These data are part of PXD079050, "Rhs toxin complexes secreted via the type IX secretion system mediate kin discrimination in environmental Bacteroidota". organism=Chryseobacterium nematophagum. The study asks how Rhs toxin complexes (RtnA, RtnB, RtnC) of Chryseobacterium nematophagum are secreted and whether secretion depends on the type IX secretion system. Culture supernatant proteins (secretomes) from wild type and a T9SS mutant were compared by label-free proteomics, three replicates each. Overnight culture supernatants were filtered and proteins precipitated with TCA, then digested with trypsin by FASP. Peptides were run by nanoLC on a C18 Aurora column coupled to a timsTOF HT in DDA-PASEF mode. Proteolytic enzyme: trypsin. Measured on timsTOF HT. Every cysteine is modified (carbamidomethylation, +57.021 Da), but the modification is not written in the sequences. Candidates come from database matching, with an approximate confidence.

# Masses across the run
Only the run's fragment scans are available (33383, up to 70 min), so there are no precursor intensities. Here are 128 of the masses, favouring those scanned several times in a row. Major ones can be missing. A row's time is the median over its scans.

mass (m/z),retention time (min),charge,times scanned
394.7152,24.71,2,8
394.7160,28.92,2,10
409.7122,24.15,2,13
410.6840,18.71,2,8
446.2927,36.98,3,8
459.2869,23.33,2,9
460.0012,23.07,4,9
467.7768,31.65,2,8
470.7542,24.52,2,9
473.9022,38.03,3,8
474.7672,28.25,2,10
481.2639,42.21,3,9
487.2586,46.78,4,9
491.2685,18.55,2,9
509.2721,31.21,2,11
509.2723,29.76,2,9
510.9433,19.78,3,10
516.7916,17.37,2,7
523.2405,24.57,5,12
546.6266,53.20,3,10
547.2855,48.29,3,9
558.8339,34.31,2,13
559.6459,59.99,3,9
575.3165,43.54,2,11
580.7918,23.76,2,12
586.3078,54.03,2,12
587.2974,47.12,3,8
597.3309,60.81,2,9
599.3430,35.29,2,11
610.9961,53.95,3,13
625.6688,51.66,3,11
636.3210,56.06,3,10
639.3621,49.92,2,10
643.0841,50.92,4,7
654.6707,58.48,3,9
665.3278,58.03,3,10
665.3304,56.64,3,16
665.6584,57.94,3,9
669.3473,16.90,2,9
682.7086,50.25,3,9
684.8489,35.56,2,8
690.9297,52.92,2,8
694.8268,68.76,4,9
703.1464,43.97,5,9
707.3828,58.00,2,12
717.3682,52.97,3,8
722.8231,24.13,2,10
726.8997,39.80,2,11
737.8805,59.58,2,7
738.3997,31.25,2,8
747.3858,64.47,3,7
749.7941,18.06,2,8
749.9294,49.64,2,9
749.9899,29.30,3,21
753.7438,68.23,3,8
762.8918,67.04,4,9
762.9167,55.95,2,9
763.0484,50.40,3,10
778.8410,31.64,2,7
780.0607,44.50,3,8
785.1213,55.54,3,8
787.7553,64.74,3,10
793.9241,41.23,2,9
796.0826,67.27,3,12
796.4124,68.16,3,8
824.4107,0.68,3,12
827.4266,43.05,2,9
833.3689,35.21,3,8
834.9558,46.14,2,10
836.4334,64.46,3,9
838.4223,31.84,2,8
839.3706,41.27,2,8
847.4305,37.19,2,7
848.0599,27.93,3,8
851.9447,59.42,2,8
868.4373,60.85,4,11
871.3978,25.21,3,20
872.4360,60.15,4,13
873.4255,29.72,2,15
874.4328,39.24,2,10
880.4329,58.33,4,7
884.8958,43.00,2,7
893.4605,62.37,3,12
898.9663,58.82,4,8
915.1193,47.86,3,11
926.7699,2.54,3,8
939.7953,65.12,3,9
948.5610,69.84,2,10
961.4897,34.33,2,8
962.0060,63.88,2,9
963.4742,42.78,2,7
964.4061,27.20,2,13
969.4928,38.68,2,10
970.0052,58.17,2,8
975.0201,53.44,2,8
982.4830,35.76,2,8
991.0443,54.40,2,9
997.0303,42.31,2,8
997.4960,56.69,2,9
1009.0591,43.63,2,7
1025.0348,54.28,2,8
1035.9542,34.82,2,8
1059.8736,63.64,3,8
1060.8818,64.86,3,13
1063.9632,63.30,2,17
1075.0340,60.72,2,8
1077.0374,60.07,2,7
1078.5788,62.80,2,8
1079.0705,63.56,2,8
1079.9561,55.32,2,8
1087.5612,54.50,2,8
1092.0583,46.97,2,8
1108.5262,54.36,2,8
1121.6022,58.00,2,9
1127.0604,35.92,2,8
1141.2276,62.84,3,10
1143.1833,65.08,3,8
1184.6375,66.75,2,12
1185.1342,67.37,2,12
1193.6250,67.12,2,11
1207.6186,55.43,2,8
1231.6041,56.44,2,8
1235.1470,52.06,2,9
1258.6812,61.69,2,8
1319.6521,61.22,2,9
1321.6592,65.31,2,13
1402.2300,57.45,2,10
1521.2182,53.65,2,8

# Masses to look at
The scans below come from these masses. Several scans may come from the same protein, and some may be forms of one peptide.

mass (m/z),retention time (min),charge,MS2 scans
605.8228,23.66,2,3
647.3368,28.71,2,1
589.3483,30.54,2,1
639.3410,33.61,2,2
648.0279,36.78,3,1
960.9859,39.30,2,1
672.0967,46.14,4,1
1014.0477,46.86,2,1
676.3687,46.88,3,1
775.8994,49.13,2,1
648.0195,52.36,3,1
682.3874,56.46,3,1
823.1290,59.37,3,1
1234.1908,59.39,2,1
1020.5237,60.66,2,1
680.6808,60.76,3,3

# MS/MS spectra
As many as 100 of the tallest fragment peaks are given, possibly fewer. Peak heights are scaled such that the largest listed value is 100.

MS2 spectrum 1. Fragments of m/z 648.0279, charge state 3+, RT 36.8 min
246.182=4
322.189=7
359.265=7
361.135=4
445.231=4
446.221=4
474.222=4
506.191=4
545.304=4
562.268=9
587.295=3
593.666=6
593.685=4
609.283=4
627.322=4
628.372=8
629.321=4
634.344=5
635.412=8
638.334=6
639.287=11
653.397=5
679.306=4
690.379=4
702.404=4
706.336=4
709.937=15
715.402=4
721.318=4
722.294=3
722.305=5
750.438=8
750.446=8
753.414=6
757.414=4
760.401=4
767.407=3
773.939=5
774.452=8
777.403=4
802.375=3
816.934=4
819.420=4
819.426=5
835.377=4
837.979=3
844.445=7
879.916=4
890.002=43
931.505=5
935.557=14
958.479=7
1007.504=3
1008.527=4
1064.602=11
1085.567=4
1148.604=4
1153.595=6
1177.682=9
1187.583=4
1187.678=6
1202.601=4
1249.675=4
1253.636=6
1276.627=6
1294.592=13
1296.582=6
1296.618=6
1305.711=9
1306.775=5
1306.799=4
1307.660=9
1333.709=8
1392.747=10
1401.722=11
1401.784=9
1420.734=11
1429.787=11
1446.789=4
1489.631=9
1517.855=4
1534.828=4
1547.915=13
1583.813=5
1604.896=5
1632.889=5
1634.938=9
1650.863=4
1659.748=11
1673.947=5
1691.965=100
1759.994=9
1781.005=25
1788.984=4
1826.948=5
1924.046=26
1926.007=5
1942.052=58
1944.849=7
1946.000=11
Matched peaks: {"y2": 246.182, "y3": 359.265, "y5": 635.412, "y6": 750.438, "y8": 935.557, "y9": 1064.602, "y10": 1177.682, "y11(2+)": 653.397, "y12(2+)": 709.937, "y13": 1547.915, "y13(2+)": 774.452, "y14": 1634.938, "y15": 1691.965, "y16(2+)": 890.002, "y16(3+)": 593.666, "b9": 1007.504, "b12": 1307.660, "b14": 1583.813, "y15-H2O": 1673.947, "y15-NH3(2+)": 837.979, "b5-H2O": 506.191, "p": 1942.052, "internal SGSE": 361.135}
Top candidate: YSGSELKLEGKDYLIVK [99%]

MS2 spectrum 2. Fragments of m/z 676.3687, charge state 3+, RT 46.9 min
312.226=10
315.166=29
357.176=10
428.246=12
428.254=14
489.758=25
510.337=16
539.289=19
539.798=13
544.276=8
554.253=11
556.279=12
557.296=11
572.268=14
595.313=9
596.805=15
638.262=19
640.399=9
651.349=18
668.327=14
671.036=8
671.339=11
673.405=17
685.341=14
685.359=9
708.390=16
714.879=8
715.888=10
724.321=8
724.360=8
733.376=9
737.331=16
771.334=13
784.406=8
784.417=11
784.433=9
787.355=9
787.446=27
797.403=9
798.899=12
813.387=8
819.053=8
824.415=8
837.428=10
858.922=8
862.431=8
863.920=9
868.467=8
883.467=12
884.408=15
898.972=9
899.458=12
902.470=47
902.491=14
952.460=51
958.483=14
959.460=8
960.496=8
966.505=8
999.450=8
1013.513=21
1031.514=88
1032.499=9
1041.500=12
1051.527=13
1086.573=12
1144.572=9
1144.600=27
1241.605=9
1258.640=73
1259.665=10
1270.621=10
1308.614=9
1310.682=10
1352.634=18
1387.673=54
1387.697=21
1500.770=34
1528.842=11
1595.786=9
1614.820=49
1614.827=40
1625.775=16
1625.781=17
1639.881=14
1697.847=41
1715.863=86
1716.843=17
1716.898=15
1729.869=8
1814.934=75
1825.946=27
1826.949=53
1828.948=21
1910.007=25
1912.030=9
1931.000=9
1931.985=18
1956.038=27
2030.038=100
Matched peaks: {"y4": 510.337, "y5": 673.405, "y6": 787.446, "y7": 902.470, "y8": 1031.514, "y9": 1144.600, "y10": 1258.640, "y11": 1387.697, "y12": 1500.770, "y13": 1614.820, "y14": 1715.863, "y15": 1814.934, "b3": 312.226, "b6": 640.399, "y8-H2O": 1013.513, "y10-NH3": 1241.605, "y11-H2O(2+)": 685.341, "y13-H2O(2+)": 798.899, "y14-H2O": 1697.847, "y15-H2O(2+)": 898.972, "y15-NH3(2+)": 899.458, "y16-H2O": 1910.007, "internal VTN": 315.166, "internal NIE": 357.176}
Top candidate: VIVTNIENIEDNYHLLK [99%]

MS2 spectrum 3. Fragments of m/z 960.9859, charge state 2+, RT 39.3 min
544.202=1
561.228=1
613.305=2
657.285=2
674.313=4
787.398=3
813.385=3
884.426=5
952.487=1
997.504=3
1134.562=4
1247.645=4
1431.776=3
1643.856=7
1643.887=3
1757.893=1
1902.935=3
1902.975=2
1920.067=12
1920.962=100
Matched peaks: {"y5": 613.305, "y7": 813.385, "y8": 884.426, "y9": 997.504, "y10": 1134.562, "y11": 1247.645, "y13": 1431.776, "y15": 1643.856, "y16": 1757.893, "b5": 561.228, "b6": 674.313, "b7": 787.398, "b5-NH3": 544.202, "b6-NH3": 657.285, "p": 1920.962}
Top candidate: YNPDAIIHLAAESHVDR [99%]

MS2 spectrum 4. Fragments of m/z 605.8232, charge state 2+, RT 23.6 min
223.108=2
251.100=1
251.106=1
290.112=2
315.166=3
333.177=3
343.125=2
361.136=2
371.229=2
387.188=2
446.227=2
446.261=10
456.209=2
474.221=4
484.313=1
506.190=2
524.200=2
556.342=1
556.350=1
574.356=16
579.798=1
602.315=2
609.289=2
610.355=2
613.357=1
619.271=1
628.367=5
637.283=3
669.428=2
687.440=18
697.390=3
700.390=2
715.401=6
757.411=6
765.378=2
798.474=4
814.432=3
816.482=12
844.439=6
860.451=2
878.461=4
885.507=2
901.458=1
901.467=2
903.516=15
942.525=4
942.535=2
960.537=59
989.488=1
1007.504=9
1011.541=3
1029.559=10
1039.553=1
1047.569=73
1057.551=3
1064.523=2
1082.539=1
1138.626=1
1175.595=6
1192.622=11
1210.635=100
Compared with scan 1, this peptide measures about 731.43 Da lighter. The peaks in common include that scan's b9. Shifted by that mass: that scan's y9 to 333.177 (y3 here), y10 to 446.261 (y4 here), y13 to 816.482 (y7 here), y14 to 903.516 (y8 here), y15 to 960.537 (y9 here).
Matched peaks: {"y3": 333.177, "y4": 446.261, "y5": 574.356, "y6": 687.440, "y7": 816.482, "y8": 903.516, "y9": 960.537, "y10": 1047.569, "b2": 251.100, "b5": 524.200, "b6": 637.283, "b7": 765.378, "b8": 878.461, "b9": 1007.504, "b10": 1064.523, "y3-H2O": 315.166, "y5-H2O": 556.342, "y6-H2O": 669.428, "y7-H2O": 798.474, "y8-H2O": 885.507, "y9-H2O": 942.525, "y10-H2O": 1029.559, "b3-H2O": 290.112, "b5-H2O": 506.190, "b6-H2O": 619.271, "b8-H2O": 860.451, "b9-H2O": 989.488, "a2": 223.108, "a6": 609.289, "p": 1210.635, "internal SGSE": 361.136, "internal ELK": 371.229, "internal GSEL": 387.188, "internal ELKL": 484.313}
Top candidate: YSGSELKLEGK [99%]

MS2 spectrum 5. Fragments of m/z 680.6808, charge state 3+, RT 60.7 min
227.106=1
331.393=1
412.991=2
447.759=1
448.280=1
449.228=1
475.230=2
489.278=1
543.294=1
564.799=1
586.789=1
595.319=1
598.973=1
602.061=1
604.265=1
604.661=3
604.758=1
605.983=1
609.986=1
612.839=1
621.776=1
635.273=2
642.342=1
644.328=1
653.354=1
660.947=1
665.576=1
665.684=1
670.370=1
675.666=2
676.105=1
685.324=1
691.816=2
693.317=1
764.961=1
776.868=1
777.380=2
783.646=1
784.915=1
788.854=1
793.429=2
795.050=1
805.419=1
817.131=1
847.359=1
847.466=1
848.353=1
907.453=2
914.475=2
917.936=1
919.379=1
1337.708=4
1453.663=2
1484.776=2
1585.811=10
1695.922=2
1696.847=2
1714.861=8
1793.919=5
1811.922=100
Matched peaks: {"y12": 1337.708, "y13": 1484.776, "y14": 1585.811, "y15": 1714.861, "y16": 1811.922, "y17(3+)": 642.342, "y15-H2O": 1696.847, "y16-H2O": 1793.919, "b6-H2O": 685.324, "internal PETFE": 604.265}
Top candidate: DIPETFEQDAHDVIAVLK [90%]

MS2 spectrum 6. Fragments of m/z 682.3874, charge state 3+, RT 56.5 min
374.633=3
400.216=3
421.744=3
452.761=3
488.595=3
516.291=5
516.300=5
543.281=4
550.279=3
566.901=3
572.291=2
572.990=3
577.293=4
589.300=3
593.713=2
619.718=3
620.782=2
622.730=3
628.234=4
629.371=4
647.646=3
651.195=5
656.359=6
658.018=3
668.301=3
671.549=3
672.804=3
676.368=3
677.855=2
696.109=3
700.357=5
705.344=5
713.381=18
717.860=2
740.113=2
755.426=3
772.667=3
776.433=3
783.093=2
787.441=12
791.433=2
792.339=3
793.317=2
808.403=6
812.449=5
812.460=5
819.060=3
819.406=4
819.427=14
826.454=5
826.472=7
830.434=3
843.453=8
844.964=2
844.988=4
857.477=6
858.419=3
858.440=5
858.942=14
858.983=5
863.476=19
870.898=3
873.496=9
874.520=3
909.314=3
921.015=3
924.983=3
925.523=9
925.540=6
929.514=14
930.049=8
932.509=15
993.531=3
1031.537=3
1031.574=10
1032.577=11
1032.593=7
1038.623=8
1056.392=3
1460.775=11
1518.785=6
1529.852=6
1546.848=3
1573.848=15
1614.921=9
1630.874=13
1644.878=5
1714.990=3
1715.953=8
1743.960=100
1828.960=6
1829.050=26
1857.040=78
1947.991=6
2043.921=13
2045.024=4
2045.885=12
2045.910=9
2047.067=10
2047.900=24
Matched peaks: {"y16(2+)": 873.496, "b5": 543.281, "b7": 819.427, "b8": 932.509, "b9": 1031.574, "b9(2+)": 516.291, "b13": 1460.775, "b14": 1573.848, "b14(2+)": 787.441, "b16": 1743.960, "b17": 1857.040, "b16-H2O(2+)": 863.476, "a7": 791.433, "a16": 1715.953, "a17": 1829.050, "b9 13C": 1032.577}
Top candidate: LEGKDYLIVKEGDLLGIIG [98%]

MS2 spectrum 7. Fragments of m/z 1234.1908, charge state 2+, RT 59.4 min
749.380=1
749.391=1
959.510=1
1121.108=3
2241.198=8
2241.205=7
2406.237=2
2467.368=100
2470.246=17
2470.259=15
Matched peaks: {"y7": 749.380, "y9": 959.510, "y20": 2241.198, "y20(2+)": 1121.108, "p": 2467.368}
Top candidate: LIPLCISNIINEKPLPIYGDGK [60%]; else something unlisted [40%]

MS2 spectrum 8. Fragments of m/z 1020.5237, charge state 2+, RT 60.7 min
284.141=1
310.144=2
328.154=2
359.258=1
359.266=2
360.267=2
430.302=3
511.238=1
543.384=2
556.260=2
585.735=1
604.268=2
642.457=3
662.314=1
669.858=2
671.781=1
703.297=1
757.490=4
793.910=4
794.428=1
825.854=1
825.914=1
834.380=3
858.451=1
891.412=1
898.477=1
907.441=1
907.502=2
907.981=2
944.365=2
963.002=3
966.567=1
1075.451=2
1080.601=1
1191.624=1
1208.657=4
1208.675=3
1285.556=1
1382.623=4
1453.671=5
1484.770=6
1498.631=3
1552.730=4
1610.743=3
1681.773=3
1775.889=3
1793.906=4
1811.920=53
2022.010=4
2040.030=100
Matched peaks: {"y3": 359.266, "y4": 430.302, "y5": 543.384, "y6": 642.457, "y7": 757.490, "y10": 1080.601, "y11": 1208.657, "y13": 1484.770, "y16": 1811.920, "y17(2+)": 963.002, "b5": 556.260, "b9": 1075.451, "b14": 1610.743, "b15": 1681.773, "y11-NH3": 1191.624, "y16-H2O": 1793.906, "p": 2040.030}
Top candidate: DIPETFEQDAHDVIAVLK [99%]

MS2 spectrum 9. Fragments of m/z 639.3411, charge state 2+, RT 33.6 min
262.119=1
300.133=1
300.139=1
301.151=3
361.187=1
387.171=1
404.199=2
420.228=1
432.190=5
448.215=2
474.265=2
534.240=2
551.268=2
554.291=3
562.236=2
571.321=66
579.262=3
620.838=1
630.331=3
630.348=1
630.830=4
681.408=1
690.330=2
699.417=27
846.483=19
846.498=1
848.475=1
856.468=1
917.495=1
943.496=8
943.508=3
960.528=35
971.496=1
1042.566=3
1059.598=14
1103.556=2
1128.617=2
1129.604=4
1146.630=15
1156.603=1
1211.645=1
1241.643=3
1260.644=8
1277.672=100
Matched peaks: {"y3": 361.187, "y4": 474.265, "y5": 571.321, "y6": 699.417, "y7": 846.483, "y8": 960.528, "y9": 1059.598, "y10": 1146.630, "b4": 432.190, "b5": 579.262, "b8": 917.495, "b10": 1103.556, "y5-NH3": 554.291, "y6-H2O": 681.408, "y8-NH3": 943.496, "y9-NH3": 1042.566, "y10-H2O": 1128.617, "y10-NH3": 1129.604, "b3-H2O": 300.139, "b5-NH3": 562.236, "b6-NH3": 690.330, "b9-NH3": 971.496, "a4": 404.199, "a5": 551.268, "p-H2O(2+)": 630.331, "p-NH3(2+)": 630.830, "p": 1277.672, "internal NF": 262.119, "internal SVN": 301.151}
Top candidate: MSVNFKPLADR [99%]

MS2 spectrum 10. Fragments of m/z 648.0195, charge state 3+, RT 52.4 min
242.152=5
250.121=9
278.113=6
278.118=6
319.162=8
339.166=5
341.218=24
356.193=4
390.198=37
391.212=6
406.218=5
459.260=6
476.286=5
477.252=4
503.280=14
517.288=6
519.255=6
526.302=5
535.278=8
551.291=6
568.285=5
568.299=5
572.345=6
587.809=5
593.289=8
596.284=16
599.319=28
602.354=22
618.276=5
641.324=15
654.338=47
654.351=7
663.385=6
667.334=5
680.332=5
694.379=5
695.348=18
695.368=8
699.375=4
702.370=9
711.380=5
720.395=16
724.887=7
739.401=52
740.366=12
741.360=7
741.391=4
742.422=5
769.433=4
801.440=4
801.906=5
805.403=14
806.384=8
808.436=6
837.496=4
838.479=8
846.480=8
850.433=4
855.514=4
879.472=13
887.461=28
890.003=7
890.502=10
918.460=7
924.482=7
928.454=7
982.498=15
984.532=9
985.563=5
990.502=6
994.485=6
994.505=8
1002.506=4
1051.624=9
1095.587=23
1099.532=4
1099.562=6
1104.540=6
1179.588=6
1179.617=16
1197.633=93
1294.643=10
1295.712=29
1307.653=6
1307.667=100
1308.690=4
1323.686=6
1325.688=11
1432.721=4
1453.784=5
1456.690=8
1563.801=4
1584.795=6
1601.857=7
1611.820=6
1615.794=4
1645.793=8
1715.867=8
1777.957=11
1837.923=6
Matched peaks: {"y15(2+)": 846.480, "y16(2+)": 890.003, "b12": 1307.653, "b12(2+)": 654.338, "b11-H2O(2+)": 587.809, "b16-H2O": 1777.957, "y16(2+) 13C": 890.502}
Top candidate: YSGSELKLEGKDYLIVK [60%]; else something unlisted [40%]

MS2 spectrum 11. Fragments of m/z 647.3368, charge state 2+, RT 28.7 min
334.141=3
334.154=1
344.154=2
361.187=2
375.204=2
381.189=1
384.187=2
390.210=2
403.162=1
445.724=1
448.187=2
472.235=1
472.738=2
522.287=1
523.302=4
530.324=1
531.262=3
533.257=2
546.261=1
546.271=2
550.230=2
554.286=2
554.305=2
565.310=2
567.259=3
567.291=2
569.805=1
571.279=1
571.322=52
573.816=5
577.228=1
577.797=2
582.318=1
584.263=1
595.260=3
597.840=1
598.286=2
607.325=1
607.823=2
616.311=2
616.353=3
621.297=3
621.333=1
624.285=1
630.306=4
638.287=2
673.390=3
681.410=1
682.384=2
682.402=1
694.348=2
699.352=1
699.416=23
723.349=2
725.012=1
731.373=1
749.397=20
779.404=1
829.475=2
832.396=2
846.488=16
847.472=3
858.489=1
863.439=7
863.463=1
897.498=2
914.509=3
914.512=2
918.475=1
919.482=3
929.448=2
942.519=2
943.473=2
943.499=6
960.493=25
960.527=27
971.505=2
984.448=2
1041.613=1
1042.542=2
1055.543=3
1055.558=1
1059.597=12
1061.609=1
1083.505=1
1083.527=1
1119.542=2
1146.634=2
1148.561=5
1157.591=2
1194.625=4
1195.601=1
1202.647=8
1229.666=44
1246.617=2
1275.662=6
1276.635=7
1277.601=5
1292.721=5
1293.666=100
Against scan 9, the neutral mass is about 15.99 Da heavier. Recurring here: that scan's y3, y5, y6, y7, y8, y9 and y10. Shifted by that mass: that scan's b4 to 448.187, b5 to 595.260, b10 to 1119.542.
Matched peaks: {"y3": 361.187, "y5": 571.322, "y6": 699.416, "y7": 846.488, "y8": 960.527, "y9": 1059.597, "y10": 1146.634, "y10(2+)": 573.816, "b3": 334.141, "b4": 448.187, "b5": 595.260, "b6": 723.349, "b10": 1119.542, "y3-NH3": 344.154, "y5-NH3": 554.286, "y6-H2O": 681.410, "y6-NH3": 682.384, "y8-H2O": 942.519, "y8-NH3": 943.499, "y10-NH3(2+)": 565.310, "b4-CH4SO": 384.187, "b10-CH4SO": 1055.558, "a5": 567.259, "p": 1293.666}
Top candidate: M[Oxidation]SVNFKPLADR [99%]
Looks chimeric with: FGMPNPEGYRK (2+, m/z 648.32): y4 523.302, y6 749.397, y7 863.439, y8 960.493, y10 1148.561

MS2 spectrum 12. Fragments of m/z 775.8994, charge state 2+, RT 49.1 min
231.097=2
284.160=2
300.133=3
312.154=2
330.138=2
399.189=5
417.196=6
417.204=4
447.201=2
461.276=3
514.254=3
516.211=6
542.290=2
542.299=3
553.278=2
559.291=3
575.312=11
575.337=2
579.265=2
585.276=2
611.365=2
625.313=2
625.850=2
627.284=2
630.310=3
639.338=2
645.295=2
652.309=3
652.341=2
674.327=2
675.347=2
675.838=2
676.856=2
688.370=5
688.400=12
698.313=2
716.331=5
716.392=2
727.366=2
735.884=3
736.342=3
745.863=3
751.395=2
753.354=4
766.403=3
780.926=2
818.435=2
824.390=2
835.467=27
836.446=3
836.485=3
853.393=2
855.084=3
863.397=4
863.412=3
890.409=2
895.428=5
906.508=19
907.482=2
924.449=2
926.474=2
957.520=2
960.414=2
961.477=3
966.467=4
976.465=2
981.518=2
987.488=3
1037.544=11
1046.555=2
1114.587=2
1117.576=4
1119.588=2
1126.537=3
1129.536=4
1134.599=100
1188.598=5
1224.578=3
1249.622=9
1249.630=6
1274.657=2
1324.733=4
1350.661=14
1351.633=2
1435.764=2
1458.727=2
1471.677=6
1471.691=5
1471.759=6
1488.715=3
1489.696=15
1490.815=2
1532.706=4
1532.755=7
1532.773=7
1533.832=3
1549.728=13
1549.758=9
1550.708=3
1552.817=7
Matched peaks: {"y4": 461.276, "y5": 575.312, "y6": 688.400, "y7": 835.467, "y8": 906.508, "y9": 1037.544, "y10": 1134.599, "y11": 1249.622, "y11(2+)": 625.313, "y12": 1350.661, "y12(2+)": 675.838, "b4": 417.196, "b5": 514.254, "b6": 645.295, "b7": 716.331, "b8": 863.397, "b9": 976.465, "y7-NH3": 818.435, "y10-NH3": 1117.576, "y10-NH3(2+)": 559.291, "b3-H2O": 284.160, "b4-H2O": 399.189, "b6-H2O": 627.284, "b7-H2O": 698.313}
Top candidate: SITDPMAFINTNVK [99%]

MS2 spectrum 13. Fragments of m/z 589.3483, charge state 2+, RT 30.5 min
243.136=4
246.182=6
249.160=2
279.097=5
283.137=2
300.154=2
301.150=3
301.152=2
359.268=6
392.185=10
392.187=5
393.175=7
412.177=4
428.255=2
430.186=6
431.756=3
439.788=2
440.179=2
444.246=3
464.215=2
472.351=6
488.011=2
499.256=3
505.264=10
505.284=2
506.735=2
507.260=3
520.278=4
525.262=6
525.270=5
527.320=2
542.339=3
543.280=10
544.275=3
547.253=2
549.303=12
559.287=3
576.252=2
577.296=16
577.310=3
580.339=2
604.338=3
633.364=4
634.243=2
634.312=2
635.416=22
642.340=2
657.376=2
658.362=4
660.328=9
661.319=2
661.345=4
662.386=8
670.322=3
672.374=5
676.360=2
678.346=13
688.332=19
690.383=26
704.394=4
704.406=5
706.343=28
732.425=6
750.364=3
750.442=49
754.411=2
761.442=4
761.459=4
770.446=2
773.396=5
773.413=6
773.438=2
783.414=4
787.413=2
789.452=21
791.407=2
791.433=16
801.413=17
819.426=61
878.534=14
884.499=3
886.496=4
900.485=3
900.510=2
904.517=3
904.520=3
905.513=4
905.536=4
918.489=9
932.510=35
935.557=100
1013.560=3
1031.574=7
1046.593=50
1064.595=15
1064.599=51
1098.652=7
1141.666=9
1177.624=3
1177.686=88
Relative to scan 1, this peptide measures about 764.38 Da lighter. Recurring here: that scan's y2, y3, y5, y6, y8 and y9. Shifted by that mass: scan 1's b12 to 543.280 (b5 here), b14 to 819.426 (b7 here).
Matched peaks: {"y2": 246.182, "y3": 359.268, "y4": 472.351, "y5": 635.416, "y6": 750.442, "y7": 878.534, "y8": 935.557, "y9": 1064.599, "b2": 243.136, "b3": 300.154, "b4": 428.255, "b5": 543.280, "b6": 706.343, "b7": 819.426, "b8": 932.510, "b9": 1031.574, "y6-H2O": 732.425, "y9-H2O": 1046.593, "b5-H2O": 525.270, "b6-H2O": 688.332, "b7-H2O": 801.413, "b9-H2O": 1013.560, "a6": 678.346, "a7": 791.433, "a8": 904.517, "p-H2O(2+)": 580.339, "p": 1177.686, "internal DY": 279.097, "internal GKD": 301.152, "internal DYL": 392.185, "internal GKDY": 464.215, "internal DYLI": 505.264, "internal KDYL": 520.278}
Top candidate: LEGKDYLIVK [99%]

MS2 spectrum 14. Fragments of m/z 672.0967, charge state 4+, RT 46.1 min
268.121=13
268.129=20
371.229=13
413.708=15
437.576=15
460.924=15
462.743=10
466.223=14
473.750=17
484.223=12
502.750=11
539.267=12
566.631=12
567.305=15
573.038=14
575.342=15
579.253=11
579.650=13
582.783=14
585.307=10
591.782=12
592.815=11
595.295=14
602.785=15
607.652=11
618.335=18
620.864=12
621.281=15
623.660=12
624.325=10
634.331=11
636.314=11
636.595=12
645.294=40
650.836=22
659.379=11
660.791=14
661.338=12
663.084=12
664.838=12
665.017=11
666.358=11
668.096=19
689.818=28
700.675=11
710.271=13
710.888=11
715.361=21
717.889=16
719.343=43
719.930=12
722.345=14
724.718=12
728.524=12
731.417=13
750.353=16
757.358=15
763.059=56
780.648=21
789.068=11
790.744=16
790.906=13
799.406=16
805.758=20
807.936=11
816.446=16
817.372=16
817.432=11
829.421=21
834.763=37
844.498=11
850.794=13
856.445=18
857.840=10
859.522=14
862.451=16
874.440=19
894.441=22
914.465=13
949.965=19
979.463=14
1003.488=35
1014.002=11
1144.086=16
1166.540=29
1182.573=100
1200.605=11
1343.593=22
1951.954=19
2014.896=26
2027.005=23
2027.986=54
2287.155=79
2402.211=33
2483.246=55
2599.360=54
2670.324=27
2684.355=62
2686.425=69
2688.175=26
Matched peaks: {"y4": 621.281, "y9": 1182.573, "y9(2+)": 591.782, "y14(3+)": 595.295, "y15(2+)": 949.965, "y17": 2027.005, "y17(2+)": 1014.002, "y19": 2287.155, "y19(2+)": 1144.086, "y19(3+)": 763.059, "y20(2+)": 1200.605, "b6": 659.379, "y9-H2O(2+)": 582.783, "y21-H2O": 2483.246, "b3-H2O": 268.129, "b16-H2O(2+)": 856.445}
Top candidate: SPTLFIAGDKDVMKPEHVVEMWR [90%]

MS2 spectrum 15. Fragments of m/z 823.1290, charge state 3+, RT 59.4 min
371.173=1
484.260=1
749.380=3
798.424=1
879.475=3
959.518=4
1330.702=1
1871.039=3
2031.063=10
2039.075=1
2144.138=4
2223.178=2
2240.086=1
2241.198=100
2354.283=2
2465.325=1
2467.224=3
Matched peaks: {"y7": 749.380, "y9": 959.518, "y12": 1330.702, "y16(2+)": 879.475, "y17": 1871.039, "y18": 2031.063, "y19": 2144.138, "y20": 2241.198, "y21": 2354.283, "y20-H2O": 2223.178, "internal PLC": 371.173, "internal IPLC": 484.260}
Top candidate: LIPLCISNIINEKPLPIYGDGK [90%]

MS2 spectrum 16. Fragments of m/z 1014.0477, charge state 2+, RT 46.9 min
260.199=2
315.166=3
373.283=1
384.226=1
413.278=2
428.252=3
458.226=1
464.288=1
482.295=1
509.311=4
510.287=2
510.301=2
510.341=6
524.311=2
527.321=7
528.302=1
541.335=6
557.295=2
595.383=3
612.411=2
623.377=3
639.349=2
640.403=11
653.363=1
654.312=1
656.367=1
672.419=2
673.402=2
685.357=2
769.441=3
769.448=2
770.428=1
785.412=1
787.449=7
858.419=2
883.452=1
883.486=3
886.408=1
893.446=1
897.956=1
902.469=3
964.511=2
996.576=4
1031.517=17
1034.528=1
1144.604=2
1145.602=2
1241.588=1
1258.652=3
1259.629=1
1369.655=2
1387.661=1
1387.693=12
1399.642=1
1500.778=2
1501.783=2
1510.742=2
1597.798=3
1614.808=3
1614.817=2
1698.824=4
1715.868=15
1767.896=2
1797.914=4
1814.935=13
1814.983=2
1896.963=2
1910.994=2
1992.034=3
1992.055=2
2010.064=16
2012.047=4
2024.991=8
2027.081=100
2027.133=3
The same neutral mass as scan 2, at another charge and at about the same time. Shared peaks include scan 2's y8, y9, y10, y11, y12, y13, y14 and y15.
Matched peaks: {"y2": 260.199, "y3": 373.283, "y4": 510.341, "y5": 673.402, "y6": 787.449, "y7": 902.469, "y8": 1031.517, "y9": 1144.604, "y10": 1258.652, "y11": 1387.693, "y12": 1500.778, "y13": 1614.808, "y14": 1715.868, "y15": 1814.935, "y16(2+)": 964.511, "b4": 413.278, "b5": 527.321, "b6": 640.403, "b7": 769.448, "b8": 883.486, "b9": 996.576, "b15": 1767.896, "y6-NH3": 770.428, "y13-NH3": 1597.798, "y14-NH3": 1698.824, "y15-NH3": 1797.914, "y16-NH3": 1910.994, "b5-H2O": 509.311, "b5-NH3": 510.287, "b6-NH3": 623.377, "a6": 612.411, "p": 2027.081, "internal VTN": 315.166, "internal IVTN": 428.252, "internal TNIE": 458.226, "y9 13C": 1145.602, "y12 13C": 1501.783}
Top candidate: VIVTNIENIEDNYHLLK [99%]

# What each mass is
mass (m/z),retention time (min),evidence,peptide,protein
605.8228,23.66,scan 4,YSGSELKLEGK,groES
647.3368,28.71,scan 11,M[Oxidation]SVNFKPLADR,groES
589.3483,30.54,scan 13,LEGKDYLIVK,groES
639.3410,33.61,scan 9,MSVNFKPLADR,groES
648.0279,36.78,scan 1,YSGSELKLEGKDYLIVK,groES
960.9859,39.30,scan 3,YNPDAIIHLAAESHVDR,rfbB
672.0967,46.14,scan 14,SPTLFIAGDKDVMKPEHVVEMWR,Alpha/beta hydrolase (A0A3M7L943)
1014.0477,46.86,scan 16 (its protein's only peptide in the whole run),VIVTNIENIEDNYHLLK,Cobalamin-binding protein (A0A3M7L7I1) (rests on one peptide)
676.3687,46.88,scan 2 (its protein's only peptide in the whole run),VIVTNIENIEDNYHLLK,Cobalamin-binding protein (A0A3M7L7I1) (rests on one peptide)
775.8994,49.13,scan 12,SITDPMAFINTNVK,rfbB
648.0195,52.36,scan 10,YSGSELKLEGKDYLIVK (uncertain),"groES, if the peptide is right"
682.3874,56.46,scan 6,LEGKDYLIVKEGDLLGIIG,groES
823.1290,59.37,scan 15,LIPLCISNIINEKPLPIYGDGK,rfbB
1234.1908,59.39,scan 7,LIPLCISNIINEKPLPIYGDGK (uncertain),"rfbB, if the peptide is right"
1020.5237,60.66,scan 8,DIPETFEQDAHDVIAVLK,Alpha/beta hydrolase (A0A3M7L943)
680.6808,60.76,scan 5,DIPETFEQDAHDVIAVLK,Alpha/beta hydrolase (A0A3M7L943)

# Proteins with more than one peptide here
- Scans 1, 4, 6, 9, 11 and 13: 5 peptides of Co-chaperonin GroES (groES, A0A3M7L5Y8). These scans cover residues 1-11 and 67-92 of its 92 residues. Scan 10 may belong here too.
- Scans 3, 12 and 15: 3 peptides of dTDP-glucose 4,6-dehydratase (rfbB, A0A3M7LFV1). These scans cover residues 74-104 and 207-228 of its 359 residues. Scan 7 may belong here too.
- Scans 5, 8 and 14: 2 peptides of Alpha/beta hydrolase (D1632_12820, A0A3M7L943). These scans cover residues 69-86 and 192-214 of its 258 residues.